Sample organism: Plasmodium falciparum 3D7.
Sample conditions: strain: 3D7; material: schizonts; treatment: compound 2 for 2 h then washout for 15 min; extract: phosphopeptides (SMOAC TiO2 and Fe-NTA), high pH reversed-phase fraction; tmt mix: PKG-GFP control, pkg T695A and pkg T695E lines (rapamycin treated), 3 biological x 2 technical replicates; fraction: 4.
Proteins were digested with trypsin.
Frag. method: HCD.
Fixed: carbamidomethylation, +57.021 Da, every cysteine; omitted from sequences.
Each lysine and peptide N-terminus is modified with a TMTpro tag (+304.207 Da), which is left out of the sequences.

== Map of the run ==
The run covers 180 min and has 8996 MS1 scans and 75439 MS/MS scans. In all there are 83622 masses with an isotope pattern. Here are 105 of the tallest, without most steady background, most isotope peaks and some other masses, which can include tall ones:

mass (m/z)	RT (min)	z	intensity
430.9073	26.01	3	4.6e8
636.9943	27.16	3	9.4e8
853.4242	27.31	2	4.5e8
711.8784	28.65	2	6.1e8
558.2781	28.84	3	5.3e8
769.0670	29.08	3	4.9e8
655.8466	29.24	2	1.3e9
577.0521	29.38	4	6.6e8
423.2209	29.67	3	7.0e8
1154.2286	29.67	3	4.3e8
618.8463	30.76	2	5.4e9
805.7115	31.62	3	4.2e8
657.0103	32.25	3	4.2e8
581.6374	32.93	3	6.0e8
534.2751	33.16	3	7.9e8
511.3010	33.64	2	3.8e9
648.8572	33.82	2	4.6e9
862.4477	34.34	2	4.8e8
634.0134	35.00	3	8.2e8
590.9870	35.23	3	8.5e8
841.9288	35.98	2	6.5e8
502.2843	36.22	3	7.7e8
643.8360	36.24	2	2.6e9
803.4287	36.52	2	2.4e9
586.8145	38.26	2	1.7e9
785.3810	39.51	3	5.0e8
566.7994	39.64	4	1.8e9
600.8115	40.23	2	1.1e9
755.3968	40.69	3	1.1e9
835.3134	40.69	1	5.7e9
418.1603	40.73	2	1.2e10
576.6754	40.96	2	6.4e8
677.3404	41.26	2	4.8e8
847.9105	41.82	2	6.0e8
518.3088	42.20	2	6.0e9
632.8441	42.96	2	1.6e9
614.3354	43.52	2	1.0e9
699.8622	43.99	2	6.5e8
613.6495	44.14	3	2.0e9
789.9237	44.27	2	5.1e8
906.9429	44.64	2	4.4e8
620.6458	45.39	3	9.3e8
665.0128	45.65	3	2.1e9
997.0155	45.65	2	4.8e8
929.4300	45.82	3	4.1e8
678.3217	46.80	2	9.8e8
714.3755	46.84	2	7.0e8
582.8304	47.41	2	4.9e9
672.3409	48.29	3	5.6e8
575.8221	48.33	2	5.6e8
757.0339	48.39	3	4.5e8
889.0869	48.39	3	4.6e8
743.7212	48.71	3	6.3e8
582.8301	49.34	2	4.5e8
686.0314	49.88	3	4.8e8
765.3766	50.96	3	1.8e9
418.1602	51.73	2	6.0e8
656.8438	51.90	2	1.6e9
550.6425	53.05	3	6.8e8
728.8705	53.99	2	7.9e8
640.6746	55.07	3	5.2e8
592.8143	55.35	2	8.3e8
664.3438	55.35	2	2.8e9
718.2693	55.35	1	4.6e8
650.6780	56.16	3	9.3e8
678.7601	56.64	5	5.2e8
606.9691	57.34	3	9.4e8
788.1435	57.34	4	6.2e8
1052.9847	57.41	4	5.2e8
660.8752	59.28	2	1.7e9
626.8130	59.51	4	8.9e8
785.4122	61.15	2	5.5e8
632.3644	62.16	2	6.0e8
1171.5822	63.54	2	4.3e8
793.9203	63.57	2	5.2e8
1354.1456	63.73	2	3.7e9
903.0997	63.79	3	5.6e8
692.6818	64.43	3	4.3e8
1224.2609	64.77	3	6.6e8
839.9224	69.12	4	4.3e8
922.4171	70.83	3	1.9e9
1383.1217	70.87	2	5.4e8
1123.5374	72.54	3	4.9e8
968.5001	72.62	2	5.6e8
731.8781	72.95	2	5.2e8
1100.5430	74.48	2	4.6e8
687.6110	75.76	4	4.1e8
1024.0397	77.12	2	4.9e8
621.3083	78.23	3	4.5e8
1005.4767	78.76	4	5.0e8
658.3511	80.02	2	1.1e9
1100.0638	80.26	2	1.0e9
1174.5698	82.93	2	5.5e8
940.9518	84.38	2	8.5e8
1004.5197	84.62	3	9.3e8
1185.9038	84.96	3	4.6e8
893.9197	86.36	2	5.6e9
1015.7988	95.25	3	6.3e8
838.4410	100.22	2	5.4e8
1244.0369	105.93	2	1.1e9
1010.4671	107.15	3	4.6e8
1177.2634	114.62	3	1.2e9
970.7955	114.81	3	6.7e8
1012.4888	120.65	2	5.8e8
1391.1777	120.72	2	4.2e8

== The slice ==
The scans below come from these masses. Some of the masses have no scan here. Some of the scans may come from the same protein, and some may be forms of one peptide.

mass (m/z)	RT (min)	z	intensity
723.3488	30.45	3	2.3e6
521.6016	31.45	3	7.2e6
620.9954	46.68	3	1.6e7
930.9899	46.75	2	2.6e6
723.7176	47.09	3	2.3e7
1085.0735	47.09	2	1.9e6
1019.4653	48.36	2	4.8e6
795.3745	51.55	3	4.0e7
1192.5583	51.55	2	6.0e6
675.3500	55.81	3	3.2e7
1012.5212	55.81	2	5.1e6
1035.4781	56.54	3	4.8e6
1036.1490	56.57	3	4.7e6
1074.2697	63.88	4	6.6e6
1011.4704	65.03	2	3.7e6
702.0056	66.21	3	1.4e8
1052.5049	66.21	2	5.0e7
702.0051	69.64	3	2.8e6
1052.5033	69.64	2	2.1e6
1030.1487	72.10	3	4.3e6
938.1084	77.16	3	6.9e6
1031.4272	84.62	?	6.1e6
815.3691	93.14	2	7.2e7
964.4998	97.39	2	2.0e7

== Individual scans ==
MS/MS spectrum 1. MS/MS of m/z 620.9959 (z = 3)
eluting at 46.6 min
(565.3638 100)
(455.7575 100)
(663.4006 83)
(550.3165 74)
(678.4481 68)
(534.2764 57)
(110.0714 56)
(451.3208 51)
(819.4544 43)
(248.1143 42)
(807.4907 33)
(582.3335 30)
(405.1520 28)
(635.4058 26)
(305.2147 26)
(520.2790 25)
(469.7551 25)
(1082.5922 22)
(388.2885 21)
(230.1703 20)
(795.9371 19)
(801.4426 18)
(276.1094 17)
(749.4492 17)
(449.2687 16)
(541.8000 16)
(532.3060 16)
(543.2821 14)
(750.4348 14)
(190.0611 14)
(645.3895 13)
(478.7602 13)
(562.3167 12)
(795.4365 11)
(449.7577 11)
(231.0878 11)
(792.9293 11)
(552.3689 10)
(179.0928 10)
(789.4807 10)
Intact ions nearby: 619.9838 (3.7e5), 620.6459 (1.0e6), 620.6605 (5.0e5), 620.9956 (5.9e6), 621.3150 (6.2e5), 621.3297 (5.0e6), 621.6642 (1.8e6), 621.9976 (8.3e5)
Interpretation: GSTLSS(ph)HEINK
Match probability: 95%
Lower-ranked matches: none close
Marked peaks:
y2 565.3638
b4 663.4006
b3 550.3165
y3 678.4481
imm H 110.0714
y1 451.3208
b6-H3PO4 819.4544
y4 807.4907
a4 635.4058
tag ion 305.2147
b2 449.2687
b3-H2O 532.3060
b8-H3PO4²⁺ 543.2821
b5 750.4348
b4-H2O 645.3895
b7-H3PO4²⁺ 478.7602
y4-H2O 789.4807

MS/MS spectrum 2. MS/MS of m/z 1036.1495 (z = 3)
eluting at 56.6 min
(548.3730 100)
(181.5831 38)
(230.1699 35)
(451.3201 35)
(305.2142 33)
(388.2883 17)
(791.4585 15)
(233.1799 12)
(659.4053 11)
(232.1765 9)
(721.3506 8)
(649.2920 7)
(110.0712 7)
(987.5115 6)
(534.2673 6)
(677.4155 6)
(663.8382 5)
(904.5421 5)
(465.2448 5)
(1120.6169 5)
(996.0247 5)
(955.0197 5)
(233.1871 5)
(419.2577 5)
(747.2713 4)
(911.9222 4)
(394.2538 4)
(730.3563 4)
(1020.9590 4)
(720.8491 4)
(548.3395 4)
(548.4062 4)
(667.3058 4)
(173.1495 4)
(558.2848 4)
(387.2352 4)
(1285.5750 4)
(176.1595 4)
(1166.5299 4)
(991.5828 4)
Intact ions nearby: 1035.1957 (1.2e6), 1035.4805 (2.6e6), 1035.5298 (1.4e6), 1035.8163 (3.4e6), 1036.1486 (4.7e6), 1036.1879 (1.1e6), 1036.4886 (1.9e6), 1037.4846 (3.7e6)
Interpretation: CS(ph)DKEDDSPM(ox)DESINEPK with an M+2 precursor
Match probability: 95%
Lower-ranked matches: none close
Marked peaks:
y2 548.3730
y1 451.3201
tag ion 305.2142
y4 791.4585
y3-H2O 659.4053
b7-H3PO4²⁺ M+1 721.3506
b3-H3PO4 649.2920
b2-H3PO4 534.2673
y3 677.4155
y5 904.5421
b1 465.2448
y7 1120.6169
b3 747.2713
b7-H3PO4²⁺ 720.8491
internal DK 548.3395
y6 991.5828

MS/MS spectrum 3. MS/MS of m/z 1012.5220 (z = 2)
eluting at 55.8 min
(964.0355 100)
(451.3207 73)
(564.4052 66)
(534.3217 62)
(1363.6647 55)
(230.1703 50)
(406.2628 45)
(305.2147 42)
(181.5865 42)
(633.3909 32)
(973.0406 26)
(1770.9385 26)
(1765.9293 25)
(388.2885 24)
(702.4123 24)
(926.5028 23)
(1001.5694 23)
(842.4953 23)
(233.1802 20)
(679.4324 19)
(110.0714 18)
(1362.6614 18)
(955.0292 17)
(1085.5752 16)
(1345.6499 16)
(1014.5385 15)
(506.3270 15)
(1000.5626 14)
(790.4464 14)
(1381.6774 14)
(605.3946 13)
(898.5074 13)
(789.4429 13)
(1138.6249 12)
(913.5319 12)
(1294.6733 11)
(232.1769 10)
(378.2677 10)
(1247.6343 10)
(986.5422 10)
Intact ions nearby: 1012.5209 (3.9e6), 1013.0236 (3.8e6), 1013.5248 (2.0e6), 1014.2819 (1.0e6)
Interpretation: TQVS(ph)SHSAYDLK
Match probability: 75%
Lower-ranked matches: TQVSS(ph)HSAYDLK (confidence 20%)
Marked peaks under the best match:
y1 451.3207
y2 564.4052
b2 534.3217
b1 406.2628
tag ion 305.2147
b3 633.3909
b4-H3PO4 702.4123
b6-H3PO4 926.5028
y4 842.4953
y3 679.4324
imm H 110.0714
b10-H3PO4 1362.6614
a2 506.3270
y6 1000.5626
a3 605.3946
b5-H3PO4 789.4429
y5 913.5319
a1 378.2677
b9-H3PO4 1247.6343

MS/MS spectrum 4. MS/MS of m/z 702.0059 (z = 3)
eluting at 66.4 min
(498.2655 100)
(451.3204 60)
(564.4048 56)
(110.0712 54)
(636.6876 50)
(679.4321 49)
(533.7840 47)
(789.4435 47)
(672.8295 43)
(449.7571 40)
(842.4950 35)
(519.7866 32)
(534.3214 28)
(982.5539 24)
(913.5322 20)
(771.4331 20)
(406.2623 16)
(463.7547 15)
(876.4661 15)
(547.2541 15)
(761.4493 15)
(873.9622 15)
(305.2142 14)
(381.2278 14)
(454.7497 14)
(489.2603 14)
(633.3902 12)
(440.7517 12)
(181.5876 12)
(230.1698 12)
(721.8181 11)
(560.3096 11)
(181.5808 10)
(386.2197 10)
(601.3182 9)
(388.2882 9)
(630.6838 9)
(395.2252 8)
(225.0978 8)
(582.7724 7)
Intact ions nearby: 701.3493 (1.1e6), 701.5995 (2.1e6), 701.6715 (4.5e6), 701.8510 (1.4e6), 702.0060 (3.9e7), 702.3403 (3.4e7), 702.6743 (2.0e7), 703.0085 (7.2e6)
Interpretation: TQVS(ph)SHS(ph)AYDLK
Match probability: 65%
Lower-ranked matches: TQVSS(ph)HS(ph)AYDLK (confidence 35%)
Marked peaks under the best match:
y1 451.3204
y2 564.4048
imm H 110.0712
y3 679.4321
b5-H3PO4 789.4435
y4 842.4950
b2 534.3214
y6-H3PO4 982.5539
y5 913.5322
b1 406.2623
b6-H3PO4²⁺ 463.7547
b7-H3PO4²⁺ 547.2541
tag ion 305.2142
b3 633.3902
b10-H3PO4²⁺ 721.8181
y7-H3PO4²⁺ 560.3096
internal SH 225.0978
b8-H3PO4²⁺ 582.7724

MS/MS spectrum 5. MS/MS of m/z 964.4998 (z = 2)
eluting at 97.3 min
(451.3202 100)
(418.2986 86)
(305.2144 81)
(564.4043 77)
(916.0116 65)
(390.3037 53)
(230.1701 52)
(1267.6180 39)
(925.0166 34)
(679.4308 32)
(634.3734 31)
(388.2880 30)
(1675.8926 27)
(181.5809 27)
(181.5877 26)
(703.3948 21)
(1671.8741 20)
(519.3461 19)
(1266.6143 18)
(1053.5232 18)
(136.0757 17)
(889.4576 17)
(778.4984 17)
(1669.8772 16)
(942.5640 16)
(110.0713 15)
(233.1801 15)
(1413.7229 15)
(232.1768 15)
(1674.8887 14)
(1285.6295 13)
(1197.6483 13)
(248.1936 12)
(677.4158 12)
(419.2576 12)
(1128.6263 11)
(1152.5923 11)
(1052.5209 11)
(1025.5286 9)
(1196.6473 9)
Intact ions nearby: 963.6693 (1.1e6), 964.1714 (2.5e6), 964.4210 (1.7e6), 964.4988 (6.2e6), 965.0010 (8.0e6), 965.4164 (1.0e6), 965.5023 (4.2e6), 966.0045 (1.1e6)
Interpretation: ITDS(ph)GEYVDLK
Match probability: 99%
Lower-ranked matches: none close
Marked peaks:
y1 451.3202
b1 418.2986
tag ion 305.2144
y2 564.4043
a1 390.3037
y3 679.4308
b3 634.3734
b4-H3PO4 703.3948
b2 519.3461
b9-H3PO4 1266.6143
imm Y 136.0757
b6-H3PO4 889.4576
y4 778.4984
b7-H3PO4 1052.5209
y8-H3PO4 1196.6473

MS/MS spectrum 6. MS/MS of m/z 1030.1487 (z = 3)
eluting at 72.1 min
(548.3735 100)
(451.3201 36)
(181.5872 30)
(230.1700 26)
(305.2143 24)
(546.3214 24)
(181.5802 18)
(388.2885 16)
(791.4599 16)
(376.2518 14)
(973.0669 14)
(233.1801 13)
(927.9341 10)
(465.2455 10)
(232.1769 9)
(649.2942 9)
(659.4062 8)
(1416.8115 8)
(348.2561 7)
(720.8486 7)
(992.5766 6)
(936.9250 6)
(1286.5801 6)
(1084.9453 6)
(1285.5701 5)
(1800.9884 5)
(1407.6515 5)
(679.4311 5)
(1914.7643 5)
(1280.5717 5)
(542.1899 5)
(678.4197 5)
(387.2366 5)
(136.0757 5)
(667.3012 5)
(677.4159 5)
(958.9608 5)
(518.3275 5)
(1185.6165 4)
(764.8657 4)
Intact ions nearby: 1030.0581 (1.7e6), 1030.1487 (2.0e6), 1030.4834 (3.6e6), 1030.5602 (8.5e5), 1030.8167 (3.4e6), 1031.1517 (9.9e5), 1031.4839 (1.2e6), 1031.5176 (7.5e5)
Interpretation: CSDKEDDS(ph)PMDESINEPK
Match probability: 50%
Lower-ranked matches: CS(ph)DKEDDSPMDESINEPK (confidence 25%); CSDKEDDSPMDES(ph)INEPK (confidence 15%)
Marked peaks under the best match:
y2 548.3735
y1 451.3201
tag ion 305.2143
y4 791.4599
b1 465.2455
b3-H2O 649.2942
y3-H2O 659.4062
b7-H2O²⁺ 720.8486
b3 667.3012
y3 677.4159

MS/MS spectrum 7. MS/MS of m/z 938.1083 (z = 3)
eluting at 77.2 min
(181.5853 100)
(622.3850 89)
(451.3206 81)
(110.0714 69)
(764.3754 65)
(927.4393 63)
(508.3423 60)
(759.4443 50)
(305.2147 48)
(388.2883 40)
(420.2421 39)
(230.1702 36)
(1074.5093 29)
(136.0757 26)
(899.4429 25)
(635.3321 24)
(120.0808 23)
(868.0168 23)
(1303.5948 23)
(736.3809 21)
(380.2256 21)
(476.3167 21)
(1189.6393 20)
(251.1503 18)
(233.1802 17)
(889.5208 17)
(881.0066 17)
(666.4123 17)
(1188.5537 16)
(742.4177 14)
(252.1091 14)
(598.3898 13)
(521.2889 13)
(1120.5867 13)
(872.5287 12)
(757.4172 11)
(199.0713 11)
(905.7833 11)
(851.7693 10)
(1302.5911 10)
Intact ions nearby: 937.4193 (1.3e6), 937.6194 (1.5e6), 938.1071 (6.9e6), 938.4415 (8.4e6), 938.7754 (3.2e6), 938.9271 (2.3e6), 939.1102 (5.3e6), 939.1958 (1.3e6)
Interpretation: DTNEYFNNT(ph)DENVLHNGK
Match probability: 99%
Lower-ranked matches: none close
Marked peaks:
y3 622.3850
y1 451.3206
imm H 110.0714
b4 764.3754
b5 927.4393
y2 508.3423
y4 759.4443
tag ion 305.2147
b1 420.2421
b6 1074.5093
imm Y 136.0757
a5 899.4429
b3 635.3321
imm F 120.0808
a4 736.3809
y4²⁺ 380.2256
internal LH 251.1503
b7 1188.5537
y4-NH3 742.4177
internal HN 252.1091
b2 521.2889
y5 872.5287
b8 1302.5911

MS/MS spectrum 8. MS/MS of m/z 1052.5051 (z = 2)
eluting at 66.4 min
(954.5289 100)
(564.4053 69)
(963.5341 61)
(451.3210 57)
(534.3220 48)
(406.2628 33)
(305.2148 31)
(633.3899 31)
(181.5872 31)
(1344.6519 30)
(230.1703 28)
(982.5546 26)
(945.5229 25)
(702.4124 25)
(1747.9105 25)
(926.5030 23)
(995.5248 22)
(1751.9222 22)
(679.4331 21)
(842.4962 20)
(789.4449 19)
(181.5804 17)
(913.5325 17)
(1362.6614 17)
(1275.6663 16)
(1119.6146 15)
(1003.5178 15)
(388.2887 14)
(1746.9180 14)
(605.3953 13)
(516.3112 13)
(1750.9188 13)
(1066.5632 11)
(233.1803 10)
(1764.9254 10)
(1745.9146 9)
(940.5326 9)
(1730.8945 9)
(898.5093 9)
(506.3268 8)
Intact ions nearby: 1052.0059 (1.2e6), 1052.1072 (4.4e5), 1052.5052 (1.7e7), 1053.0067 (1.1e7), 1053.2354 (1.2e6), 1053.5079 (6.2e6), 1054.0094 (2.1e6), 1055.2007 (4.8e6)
Interpretation: TQVS(ph)SHS(ph)AYDLK
Match probability: 75%
Lower-ranked matches: TQVSS(ph)HS(ph)AYDLK (confidence 25%)
Marked peaks under the best match:
y2 564.4053
y1 451.3210
b2 534.3220
b1 406.2628
tag ion 305.2148
b3 633.3899
y6-H3PO4 982.5546
b4-H3PO4 702.4124
b6-H3PO4 926.5030
y3 679.4331
y4 842.4962
b5-H3PO4 789.4449
y5 913.5325
y7-H3PO4 1119.6146
precursor-H3PO4²⁺ 1003.5178
a3 605.3953
b2-H2O 516.3112
a2 506.3268

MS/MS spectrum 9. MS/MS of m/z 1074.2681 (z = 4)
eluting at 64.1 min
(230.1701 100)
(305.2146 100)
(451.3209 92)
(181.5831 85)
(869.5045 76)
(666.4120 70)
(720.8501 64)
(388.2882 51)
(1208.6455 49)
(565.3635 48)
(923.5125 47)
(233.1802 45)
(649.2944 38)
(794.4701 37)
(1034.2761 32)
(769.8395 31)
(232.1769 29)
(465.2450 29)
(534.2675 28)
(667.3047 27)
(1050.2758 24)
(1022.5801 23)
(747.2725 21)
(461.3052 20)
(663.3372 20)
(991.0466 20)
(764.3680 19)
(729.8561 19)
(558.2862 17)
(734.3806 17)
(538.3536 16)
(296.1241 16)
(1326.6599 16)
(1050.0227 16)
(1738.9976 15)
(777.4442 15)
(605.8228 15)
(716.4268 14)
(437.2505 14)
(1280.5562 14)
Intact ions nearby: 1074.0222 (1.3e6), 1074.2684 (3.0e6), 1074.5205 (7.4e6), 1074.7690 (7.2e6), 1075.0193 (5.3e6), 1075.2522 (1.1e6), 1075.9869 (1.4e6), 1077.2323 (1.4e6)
Interpretation: CS(ph)DKEDDSPM(ox)DESINEPKGEVEQTNK
Match probability: 98%
Lower-ranked matches: none close
Marked peaks:
tag ion 305.2146
y1 451.3209
y10²⁺ 869.5045
y3 666.4120
b7-H3PO4²⁺ 720.8501
y8 1208.6455
y2 565.3635
y5 923.5125
b3-H3PO4 649.2944
y4 794.4701
b7²⁺ 769.8395
b1 465.2450
b2-H3PO4 534.2675
y6 1022.5801
b3 747.2725
b6-H3PO4²⁺ 663.3372
y12²⁺ 991.0466
b8-H3PO4²⁺ 764.3680
y18-NH3²⁺ 1326.6599
y4-NH3 777.4442
b5-H3PO4²⁺ 605.8228
internal EPKG 716.4268
a1 437.2505

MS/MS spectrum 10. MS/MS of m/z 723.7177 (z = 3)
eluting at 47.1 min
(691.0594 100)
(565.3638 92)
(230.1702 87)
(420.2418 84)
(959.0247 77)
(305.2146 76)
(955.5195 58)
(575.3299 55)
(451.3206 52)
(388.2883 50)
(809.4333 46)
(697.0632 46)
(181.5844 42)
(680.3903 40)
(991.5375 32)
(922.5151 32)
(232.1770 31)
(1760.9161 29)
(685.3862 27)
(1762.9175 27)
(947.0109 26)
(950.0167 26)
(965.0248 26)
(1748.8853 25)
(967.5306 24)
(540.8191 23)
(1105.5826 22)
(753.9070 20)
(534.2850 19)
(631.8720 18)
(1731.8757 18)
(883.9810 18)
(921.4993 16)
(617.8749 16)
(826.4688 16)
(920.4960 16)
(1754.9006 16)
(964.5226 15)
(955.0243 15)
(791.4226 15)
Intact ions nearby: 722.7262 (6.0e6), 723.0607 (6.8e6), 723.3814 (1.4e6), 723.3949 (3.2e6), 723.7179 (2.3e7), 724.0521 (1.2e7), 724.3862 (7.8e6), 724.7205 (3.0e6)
Interpretation: DNKNS(ph)IEDNK
Match probability: 99%
Lower-ranked matches: none close
Marked peaks:
precursor-H3PO4³⁺ 691.0594
y2 565.3638
b1 420.2418
tag ion 305.2146
b5-H3PO4²⁺ 575.3299
y1 451.3206
y4 809.4333
y3 680.3903
y6-H3PO4 991.5375
y5 922.5151
b4²⁺ 540.8191
y7-H3PO4 1105.5826
b8-H3PO4²⁺ 753.9070
b2 534.2850
b6-H3PO4²⁺ 631.8720
y9-H3PO4²⁺ 826.4688
y4-H2O 791.4226

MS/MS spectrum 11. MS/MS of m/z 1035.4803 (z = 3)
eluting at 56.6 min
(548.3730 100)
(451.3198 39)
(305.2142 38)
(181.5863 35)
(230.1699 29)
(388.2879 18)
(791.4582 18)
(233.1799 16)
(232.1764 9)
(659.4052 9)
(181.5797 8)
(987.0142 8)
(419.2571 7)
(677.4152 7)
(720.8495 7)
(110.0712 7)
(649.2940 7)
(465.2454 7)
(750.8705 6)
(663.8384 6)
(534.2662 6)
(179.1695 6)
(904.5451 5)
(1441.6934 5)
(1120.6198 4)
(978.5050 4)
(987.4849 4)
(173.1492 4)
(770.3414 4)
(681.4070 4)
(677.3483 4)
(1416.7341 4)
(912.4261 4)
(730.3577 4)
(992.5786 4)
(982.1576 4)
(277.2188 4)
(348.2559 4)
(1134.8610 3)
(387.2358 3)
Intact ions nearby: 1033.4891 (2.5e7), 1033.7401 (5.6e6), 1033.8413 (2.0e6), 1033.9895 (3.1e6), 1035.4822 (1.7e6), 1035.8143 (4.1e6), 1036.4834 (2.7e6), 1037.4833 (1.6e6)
Interpretation: CS(ph)DKEDDSPM(ox)DESINEPK
Match probability: 95%
Lower-ranked matches: none close
Marked peaks:
y2 548.3730
y1 451.3198
tag ion 305.2142
y4 791.4582
y3-H2O 659.4052
y3 677.4152
b7-H3PO4²⁺ 720.8495
b3-H3PO4 649.2940
b1 465.2454
b2-H3PO4 534.2662
y5 904.5451
y7 1120.6198

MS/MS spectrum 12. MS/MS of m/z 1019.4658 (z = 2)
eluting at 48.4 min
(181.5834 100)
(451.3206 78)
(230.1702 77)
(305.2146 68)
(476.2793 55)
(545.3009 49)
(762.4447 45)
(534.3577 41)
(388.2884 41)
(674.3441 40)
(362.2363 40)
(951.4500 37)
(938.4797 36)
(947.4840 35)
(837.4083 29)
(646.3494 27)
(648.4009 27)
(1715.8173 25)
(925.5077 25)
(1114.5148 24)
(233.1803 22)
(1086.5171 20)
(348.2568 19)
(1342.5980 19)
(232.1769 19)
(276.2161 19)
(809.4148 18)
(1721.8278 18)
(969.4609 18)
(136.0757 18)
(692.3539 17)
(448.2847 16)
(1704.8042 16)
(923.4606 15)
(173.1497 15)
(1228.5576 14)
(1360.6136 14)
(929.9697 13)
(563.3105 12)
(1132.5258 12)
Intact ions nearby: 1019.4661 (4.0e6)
Interpretation: GNS(ph)EYNYNNM(ox)K
Match probability: 99%
Lower-ranked matches: none close
Marked peaks:
y1 451.3206
tag ion 305.2146
b2 476.2793
b3-H3PO4 545.3009
y4-CH4SO 762.4447
y2-CH4SO 534.3577
b4-H3PO4 674.3441
b1 362.2363
b6-H3PO4 951.4500
b5-H3PO4 837.4083
y3-CH4SO 648.4009
y5-CH4SO 925.5077
b7-H3PO4 1114.5148
y6-NH3 1086.5171
b9-H3PO4 1342.5980
y4-NH3 809.4148
imm Y 136.0757
a2 448.2847
b8-H3PO4 1228.5576

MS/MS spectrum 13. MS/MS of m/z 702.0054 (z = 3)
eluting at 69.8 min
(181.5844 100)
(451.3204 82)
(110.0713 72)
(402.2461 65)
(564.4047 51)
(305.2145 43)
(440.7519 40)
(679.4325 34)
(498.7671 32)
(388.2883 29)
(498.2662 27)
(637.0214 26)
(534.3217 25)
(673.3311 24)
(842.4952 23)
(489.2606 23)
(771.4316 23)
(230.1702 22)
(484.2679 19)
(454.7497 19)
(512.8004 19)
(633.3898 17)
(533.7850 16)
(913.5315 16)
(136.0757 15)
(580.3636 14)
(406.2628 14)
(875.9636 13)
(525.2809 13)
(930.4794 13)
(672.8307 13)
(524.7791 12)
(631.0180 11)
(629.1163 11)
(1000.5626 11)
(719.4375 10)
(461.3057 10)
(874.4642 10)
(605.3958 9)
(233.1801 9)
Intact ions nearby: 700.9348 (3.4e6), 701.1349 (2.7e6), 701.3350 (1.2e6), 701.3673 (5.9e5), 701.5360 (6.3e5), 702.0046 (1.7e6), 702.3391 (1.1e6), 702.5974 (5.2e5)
Interpretation: TQVS(ph)S(ph)HSAYDLK
Match probability: 95%
Lower-ranked matches: none close
Marked peaks:
y1 451.3204
imm H 110.0713
y2 564.4047
tag ion 305.2145
y3 679.4325
b2 534.3217
y4 842.4952
b3 633.3898
y5 913.5315
imm Y 136.0757
b1 406.2628
y6 1000.5626
a3 605.3958

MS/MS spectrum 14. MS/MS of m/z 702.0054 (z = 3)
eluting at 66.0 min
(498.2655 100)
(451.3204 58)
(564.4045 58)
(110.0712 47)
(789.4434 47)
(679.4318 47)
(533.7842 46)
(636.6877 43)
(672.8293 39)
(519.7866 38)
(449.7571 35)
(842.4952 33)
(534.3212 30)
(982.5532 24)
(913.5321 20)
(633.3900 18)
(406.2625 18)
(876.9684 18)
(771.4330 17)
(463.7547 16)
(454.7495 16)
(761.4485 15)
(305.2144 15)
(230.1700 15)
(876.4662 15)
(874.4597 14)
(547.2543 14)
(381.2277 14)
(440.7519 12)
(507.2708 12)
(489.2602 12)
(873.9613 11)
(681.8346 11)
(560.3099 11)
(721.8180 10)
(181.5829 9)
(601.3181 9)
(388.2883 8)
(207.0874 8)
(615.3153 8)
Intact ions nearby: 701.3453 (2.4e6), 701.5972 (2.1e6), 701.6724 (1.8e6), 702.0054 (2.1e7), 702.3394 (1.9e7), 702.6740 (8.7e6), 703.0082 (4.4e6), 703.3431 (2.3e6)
Same precursor as scan 13, but 4 min earlier. A modification may sit on another residue here, which would move the fragments between the two sites. The peaks in common include scan 13's b1, b2, b3, y1, y2, y3, y4 and y5.
Interpretation: TQVS(ph)SHS(ph)AYDLK
Match probability: 55%
Lower-ranked matches: TQVSS(ph)HS(ph)AYDLK (confidence 45%)
Marked peaks under the best match:
y1 451.3204
y2 564.4045
imm H 110.0712
b5-H3PO4 789.4434
y3 679.4318
y4 842.4952
b2 534.3212
y6-H3PO4 982.5532
y5 913.5321
b3 633.3900
b1 406.2625
b6-H3PO4²⁺ 463.7547
tag ion 305.2144
b7-H3PO4²⁺ 547.2543
y7-H3PO4²⁺ 560.3099
b10-H3PO4²⁺ 721.8180

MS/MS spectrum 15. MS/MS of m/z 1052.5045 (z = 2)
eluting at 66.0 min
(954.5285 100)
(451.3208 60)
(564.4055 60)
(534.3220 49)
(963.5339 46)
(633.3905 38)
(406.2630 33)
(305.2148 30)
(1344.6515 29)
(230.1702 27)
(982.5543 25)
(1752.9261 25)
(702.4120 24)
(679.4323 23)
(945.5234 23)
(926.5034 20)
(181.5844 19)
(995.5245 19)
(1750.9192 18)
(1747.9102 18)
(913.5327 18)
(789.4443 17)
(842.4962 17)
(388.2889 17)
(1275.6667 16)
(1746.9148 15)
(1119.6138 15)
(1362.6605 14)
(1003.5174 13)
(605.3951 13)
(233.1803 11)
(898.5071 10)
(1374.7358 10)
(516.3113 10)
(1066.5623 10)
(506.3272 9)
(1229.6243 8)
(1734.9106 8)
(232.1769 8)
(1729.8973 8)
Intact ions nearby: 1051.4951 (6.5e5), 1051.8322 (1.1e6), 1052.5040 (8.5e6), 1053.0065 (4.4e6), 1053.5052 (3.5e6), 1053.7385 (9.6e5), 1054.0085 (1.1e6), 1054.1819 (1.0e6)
The same neutral mass as scan 13, in a different charge state, but 4 min earlier. A modification may sit on another residue here, which would move the fragments between the two sites. The peaks in common include scan 13's b1, b2, b3, y1, y2, y3, y4 and y5.
Interpretation: TQVS(ph)SHS(ph)AYDLK
Match probability: 65%
Lower-ranked matches: TQVSS(ph)HS(ph)AYDLK (confidence 35%)
Marked peaks under the best match:
y1 451.3208
y2 564.4055
b2 534.3220
b3 633.3905
b1 406.2630
tag ion 305.2148
y6-H3PO4 982.5543
b4-H3PO4 702.4120
y3 679.4323
b6-H3PO4 926.5034
y5 913.5327
b5-H3PO4 789.4443
y4 842.4962
y7-H3PO4 1119.6138
precursor-H3PO4²⁺ 1003.5174
a3 605.3951
b2-H2O 516.3113
a2 506.3272

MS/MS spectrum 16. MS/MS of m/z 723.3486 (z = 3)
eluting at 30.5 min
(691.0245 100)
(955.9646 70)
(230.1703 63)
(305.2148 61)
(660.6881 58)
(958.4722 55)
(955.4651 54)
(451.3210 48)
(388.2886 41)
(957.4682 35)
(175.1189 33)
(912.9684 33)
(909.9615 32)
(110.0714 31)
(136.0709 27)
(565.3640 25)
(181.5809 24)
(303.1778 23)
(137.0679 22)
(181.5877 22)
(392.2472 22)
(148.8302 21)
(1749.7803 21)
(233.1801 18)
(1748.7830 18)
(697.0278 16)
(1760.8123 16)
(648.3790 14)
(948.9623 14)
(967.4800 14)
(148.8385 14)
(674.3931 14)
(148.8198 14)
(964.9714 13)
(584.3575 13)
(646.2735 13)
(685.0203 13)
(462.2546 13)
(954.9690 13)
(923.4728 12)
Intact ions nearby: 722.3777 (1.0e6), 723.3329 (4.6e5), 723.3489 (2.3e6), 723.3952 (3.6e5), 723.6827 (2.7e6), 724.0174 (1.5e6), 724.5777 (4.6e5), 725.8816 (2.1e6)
Interpretation: SVNKEEENCS(ph)QR
Match probability: 90%
Lower-ranked matches: none close
Marked peaks:
tag ion 305.2148
y1 175.1189
y2 303.1778
b1 392.2472
b6²⁺ 648.3790
y5-H3PO4 646.2735

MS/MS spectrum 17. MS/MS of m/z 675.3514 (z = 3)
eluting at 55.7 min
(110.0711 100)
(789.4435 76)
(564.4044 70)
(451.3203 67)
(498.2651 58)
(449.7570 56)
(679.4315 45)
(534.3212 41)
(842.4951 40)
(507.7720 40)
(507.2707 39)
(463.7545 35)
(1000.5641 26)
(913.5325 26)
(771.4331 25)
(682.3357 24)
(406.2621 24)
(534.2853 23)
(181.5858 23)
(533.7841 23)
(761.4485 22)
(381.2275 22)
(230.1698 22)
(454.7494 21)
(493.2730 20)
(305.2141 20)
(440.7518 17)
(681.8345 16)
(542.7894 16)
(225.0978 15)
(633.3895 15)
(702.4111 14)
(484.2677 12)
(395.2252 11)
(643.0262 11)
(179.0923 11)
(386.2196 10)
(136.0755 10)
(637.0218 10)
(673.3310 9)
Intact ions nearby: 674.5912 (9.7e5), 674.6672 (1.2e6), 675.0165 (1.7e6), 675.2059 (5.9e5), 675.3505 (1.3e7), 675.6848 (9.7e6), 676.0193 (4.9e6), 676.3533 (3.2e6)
Relative to scan 13, the neutral mass is about 79.96 Da lighter. Recurring here: scan 13's b2, b3, y1, y2, y3, y4, y5 and y6.
Interpretation: TQVS(ph)SHSAYDLK
Match probability: 85%
Lower-ranked matches: TQVSS(ph)HSAYDLK (confidence 15%)
Marked peaks under the best match:
imm H 110.0711
b5-H3PO4 789.4435
y2 564.4044
y1 451.3203
y3 679.4315
b2 534.3212
y4 842.4951
b7-H3PO4²⁺ M+1 507.7720
b7-H3PO4²⁺ 507.2707
b6-H3PO4²⁺ 463.7545
y6 1000.5641
y5 913.5325
b10-H3PO4²⁺ M+1 682.3357
b1 406.2621
tag ion 305.2141
b10-H3PO4²⁺ 681.8345
b8-H3PO4²⁺ 542.7894
internal SH 225.0978
b3 633.3895
b4-H3PO4 702.4111
imm Y 136.0755

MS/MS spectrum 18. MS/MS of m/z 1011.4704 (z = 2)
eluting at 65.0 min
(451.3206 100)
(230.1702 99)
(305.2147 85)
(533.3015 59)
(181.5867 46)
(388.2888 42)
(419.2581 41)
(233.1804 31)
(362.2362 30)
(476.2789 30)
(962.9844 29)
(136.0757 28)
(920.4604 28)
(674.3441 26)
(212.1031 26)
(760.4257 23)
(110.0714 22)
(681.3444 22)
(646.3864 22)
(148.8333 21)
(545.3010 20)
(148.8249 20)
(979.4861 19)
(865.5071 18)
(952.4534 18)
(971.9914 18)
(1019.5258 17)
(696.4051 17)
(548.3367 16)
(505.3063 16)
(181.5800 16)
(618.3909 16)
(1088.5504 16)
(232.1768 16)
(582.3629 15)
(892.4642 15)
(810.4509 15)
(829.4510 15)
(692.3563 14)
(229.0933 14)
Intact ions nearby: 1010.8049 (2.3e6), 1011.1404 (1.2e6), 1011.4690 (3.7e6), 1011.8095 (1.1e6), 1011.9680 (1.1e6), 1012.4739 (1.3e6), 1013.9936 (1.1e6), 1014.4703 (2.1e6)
Compared with scan 12, the neutral mass is about 15.99 Da lighter. The peaks in common include scan 12's b1, b2 and y1.
Interpretation: GNS(ph)EYNYNNMK
Match probability: 70%
Lower-ranked matches: GNSEY(ph)NYNNMK (confidence 25%); GNSEYNY(ph)NNMK (confidence 5%)
Marked peaks under the best match:
y1 451.3206
tag ion 305.2147
b1 362.2362
b2 476.2789
imm Y 136.0757
b4-H3PO4 674.3441
b3-H3PO4 545.3010
y3 696.4051
y2 582.3629
y4 810.4509

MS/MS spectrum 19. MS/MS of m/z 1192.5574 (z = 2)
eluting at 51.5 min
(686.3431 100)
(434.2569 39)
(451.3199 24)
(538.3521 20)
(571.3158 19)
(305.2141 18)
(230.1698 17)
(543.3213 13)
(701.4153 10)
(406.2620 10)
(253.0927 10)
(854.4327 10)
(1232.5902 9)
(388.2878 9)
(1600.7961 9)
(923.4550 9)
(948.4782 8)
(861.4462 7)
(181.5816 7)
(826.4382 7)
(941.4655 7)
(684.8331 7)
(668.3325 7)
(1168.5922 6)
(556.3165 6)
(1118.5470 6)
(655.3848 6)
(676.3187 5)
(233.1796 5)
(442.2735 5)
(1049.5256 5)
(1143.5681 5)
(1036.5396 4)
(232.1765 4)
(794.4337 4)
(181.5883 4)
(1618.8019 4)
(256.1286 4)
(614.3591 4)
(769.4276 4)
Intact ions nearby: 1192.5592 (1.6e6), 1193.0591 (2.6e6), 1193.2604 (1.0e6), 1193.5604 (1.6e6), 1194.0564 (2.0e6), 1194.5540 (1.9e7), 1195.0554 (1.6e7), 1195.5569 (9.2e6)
Interpretation: EHDPASINS(ph)TSCYSK
Match probability: 95%
Lower-ranked matches: none close
Marked peaks:
b3 686.3431
b1 434.2569
y1 451.3199
y2 538.3521
b2 571.3158
tag ion 305.2141
a2 543.3213
y3 701.4153
a1 406.2620
internal HD 253.0927
b5 854.4327
y8-H3PO4 1232.5902
y12-H3PO4 1600.7961
b6-H2O 923.4550
y5 948.4782
y4 861.4462
a5 826.4382
b6 941.4655
b3-H2O 668.3325
b8 1168.5922
y7-H3PO4 1118.5470
y6 1049.5256
precursor-H3PO4²⁺ 1143.5681
b7-H2O 1036.5396
internal PAS 256.1286

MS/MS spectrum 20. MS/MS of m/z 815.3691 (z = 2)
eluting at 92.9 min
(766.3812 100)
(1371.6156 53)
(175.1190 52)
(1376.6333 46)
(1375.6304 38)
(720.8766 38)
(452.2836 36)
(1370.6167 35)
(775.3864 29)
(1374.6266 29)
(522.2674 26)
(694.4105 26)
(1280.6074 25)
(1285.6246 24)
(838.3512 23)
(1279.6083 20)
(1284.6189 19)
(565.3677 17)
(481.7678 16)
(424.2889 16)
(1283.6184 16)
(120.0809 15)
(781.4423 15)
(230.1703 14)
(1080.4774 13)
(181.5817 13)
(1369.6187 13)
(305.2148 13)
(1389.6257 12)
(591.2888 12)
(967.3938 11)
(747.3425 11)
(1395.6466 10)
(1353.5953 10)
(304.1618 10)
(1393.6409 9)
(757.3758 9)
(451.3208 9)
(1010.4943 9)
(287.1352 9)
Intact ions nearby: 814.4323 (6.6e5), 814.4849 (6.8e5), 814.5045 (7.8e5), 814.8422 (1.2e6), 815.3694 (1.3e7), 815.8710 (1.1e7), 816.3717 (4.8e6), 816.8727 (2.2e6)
Interpretation: FIESCS(ph)AFER
Match probability: 99%
Lower-ranked matches: none close
Marked peaks:
precursor-H3PO4²⁺ 766.3812
y1 175.1190
b1 452.2836
y4 522.2674
b3 694.4105
y7-H3PO4 838.3512
b2 565.3677
a1 424.2889
imm F 120.0809
b4 781.4423
y9-H3PO4 1080.4774
tag ion 305.2148
y5-H3PO4 591.2888
y8-H3PO4 967.3938
y2 304.1618
b6-H3PO4 1010.4943
y2-NH3 287.1352

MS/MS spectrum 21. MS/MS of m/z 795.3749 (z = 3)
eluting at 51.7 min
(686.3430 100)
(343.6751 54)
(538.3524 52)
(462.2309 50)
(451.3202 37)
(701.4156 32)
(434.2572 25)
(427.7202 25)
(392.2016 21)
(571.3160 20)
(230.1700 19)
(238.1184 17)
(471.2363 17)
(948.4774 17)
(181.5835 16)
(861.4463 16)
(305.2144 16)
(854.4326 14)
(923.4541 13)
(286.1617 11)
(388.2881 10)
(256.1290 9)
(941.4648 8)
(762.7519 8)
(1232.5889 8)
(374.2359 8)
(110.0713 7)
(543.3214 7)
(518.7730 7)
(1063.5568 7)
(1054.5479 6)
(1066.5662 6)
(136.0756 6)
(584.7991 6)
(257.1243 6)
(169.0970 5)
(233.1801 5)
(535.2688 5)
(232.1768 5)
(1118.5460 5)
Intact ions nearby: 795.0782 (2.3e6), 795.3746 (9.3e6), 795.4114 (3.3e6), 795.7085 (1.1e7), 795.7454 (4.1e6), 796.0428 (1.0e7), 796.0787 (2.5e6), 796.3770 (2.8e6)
The same neutral mass as scan 19, at another charge and at about the same time. Recurring here: that scan's b3, b5, b6, y1, y2, y3, y4 and y5.
Interpretation: EHDPASINS(ph)TSCYSK
Match probability: 60%
Lower-ranked matches: EHDPASINST(ph)SCYSK (confidence 35%)
Marked peaks under the best match:
b3 686.3430
b3²⁺ 343.6751
y2 538.3524
b6-H2O²⁺ 462.2309
y1 451.3202
y3 701.4156
b1 434.2572
b5²⁺ 427.7202
b4²⁺ 392.2016
b2 571.3160
internal PAS-H2O 238.1184
b6²⁺ 471.2363
y5 948.4774
y4 861.4463
tag ion 305.2144
b5 854.4326
b6-H2O 923.4541
b2²⁺ 286.1617
internal PAS 256.1290
b6 941.4648
y8-H3PO4 1232.5889
imm H 110.0713
a2 543.3214
b7-H2O²⁺ 518.7730
b7 1054.5479
imm Y 136.0756
b8²⁺ 584.7991
internal PA 169.0970
y7-H3PO4 1118.5460

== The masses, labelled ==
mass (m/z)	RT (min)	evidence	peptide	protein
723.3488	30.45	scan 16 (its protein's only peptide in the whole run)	SVNKEEENCS(ph)QR	Mitogen-activated protein kinase (Q8ILF0) (rests on one peptide)
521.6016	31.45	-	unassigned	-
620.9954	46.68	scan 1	GSTLSS(ph)HEINK	AP2 domain transcription factor AP2-O5, putative (Q8IKY0)
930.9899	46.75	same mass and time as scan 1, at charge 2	GSTLSS(ph)HEINK	AP2 domain transcription factor AP2-O5, putative (Q8IKY0)
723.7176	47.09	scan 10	DNKNS(ph)IEDNK	AP2 domain transcription factor AP2-O5, putative (Q8IKY0)
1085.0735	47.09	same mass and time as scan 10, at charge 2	DNKNS(ph)IEDNK	AP2 domain transcription factor AP2-O5, putative (Q8IKY0)
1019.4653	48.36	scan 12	GNS(ph)EYNYNNM(ox)K	AP2 domain transcription factor AP2-O5, putative (Q8IKY0)
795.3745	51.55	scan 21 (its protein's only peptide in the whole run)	EHDPASINS(ph)TSCYSK (site uncertain)	Autophagy-related protein 3, putative (A0A143ZWA3) (rests on one peptide)
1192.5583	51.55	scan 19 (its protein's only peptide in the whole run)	EHDPASINS(ph)TSCYSK	Autophagy-related protein 3, putative (A0A143ZWA3) (rests on one peptide)
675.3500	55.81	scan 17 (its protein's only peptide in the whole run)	TQVS(ph)SHSAYDLK (site uncertain)	Trophozoite stage antigen (Q9NDU5) (rests on one peptide)
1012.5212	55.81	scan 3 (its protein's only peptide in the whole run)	TQVS(ph)SHSAYDLK (site uncertain)	Trophozoite stage antigen (Q9NDU5) (rests on one peptide)
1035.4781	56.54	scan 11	CS(ph)DKEDDSPM(ox)DESINEPK	Uncharacterized protein (Q8I5Q2)
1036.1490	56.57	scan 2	CS(ph)DKEDDSPM(ox)DESINEPK with an M+2 precursor	Uncharacterized protein (Q8I5Q2)
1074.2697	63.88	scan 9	CS(ph)DKEDDSPM(ox)DESINEPKGEVEQTNK	Uncharacterized protein (Q8I5Q2)
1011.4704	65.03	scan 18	GNS(ph)EYNYNNMK (site uncertain)	AP2 domain transcription factor AP2-O5, putative (Q8IKY0)
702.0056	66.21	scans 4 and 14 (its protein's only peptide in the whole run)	TQVS(ph)SHS(ph)AYDLK (site uncertain)	Trophozoite stage antigen (Q9NDU5) (rests on one peptide)
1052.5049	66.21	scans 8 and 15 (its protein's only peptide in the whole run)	TQVS(ph)SHS(ph)AYDLK (site uncertain)	Trophozoite stage antigen (Q9NDU5) (rests on one peptide)
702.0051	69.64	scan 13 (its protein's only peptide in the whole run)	TQVS(ph)S(ph)HSAYDLK	Trophozoite stage antigen (Q9NDU5) (rests on one peptide)
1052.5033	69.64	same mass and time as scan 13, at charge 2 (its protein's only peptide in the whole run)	TQVS(ph)S(ph)HSAYDLK	Trophozoite stage antigen (Q9NDU5) (rests on one peptide)
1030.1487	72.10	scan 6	CSDKEDDS(ph)PMDESINEPK (site uncertain)	Uncharacterized protein (Q8I5Q2)
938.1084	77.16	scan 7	DTNEYFNNT(ph)DENVLHNGK	Uncharacterized protein (Q8I5Q2)
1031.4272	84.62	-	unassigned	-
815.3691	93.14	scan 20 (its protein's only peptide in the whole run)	FIESCS(ph)AFER	Heat shock protein 101 (Q8IIJ8) (rests on one peptide)
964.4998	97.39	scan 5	ITDS(ph)GEYVDLK	Uncharacterized protein (Q8I5Q2)

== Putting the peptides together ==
- Scans 1, 10, 12 and 18: 3 peptides of AP2 domain transcription factor AP2-O5, putative (PF3D7_1449500, Q8IKY0). These scans cover residues 6-15, 145-155 and 240-250 of its 715 residues.
- Scans 2, 5, 6, 7, 9 and 11: 4 peptides of Uncharacterized protein (PF3D7_1215400, Q8I5Q2). These scans cover residues 279-289, 341-366 and 485-502 of its 616 residues.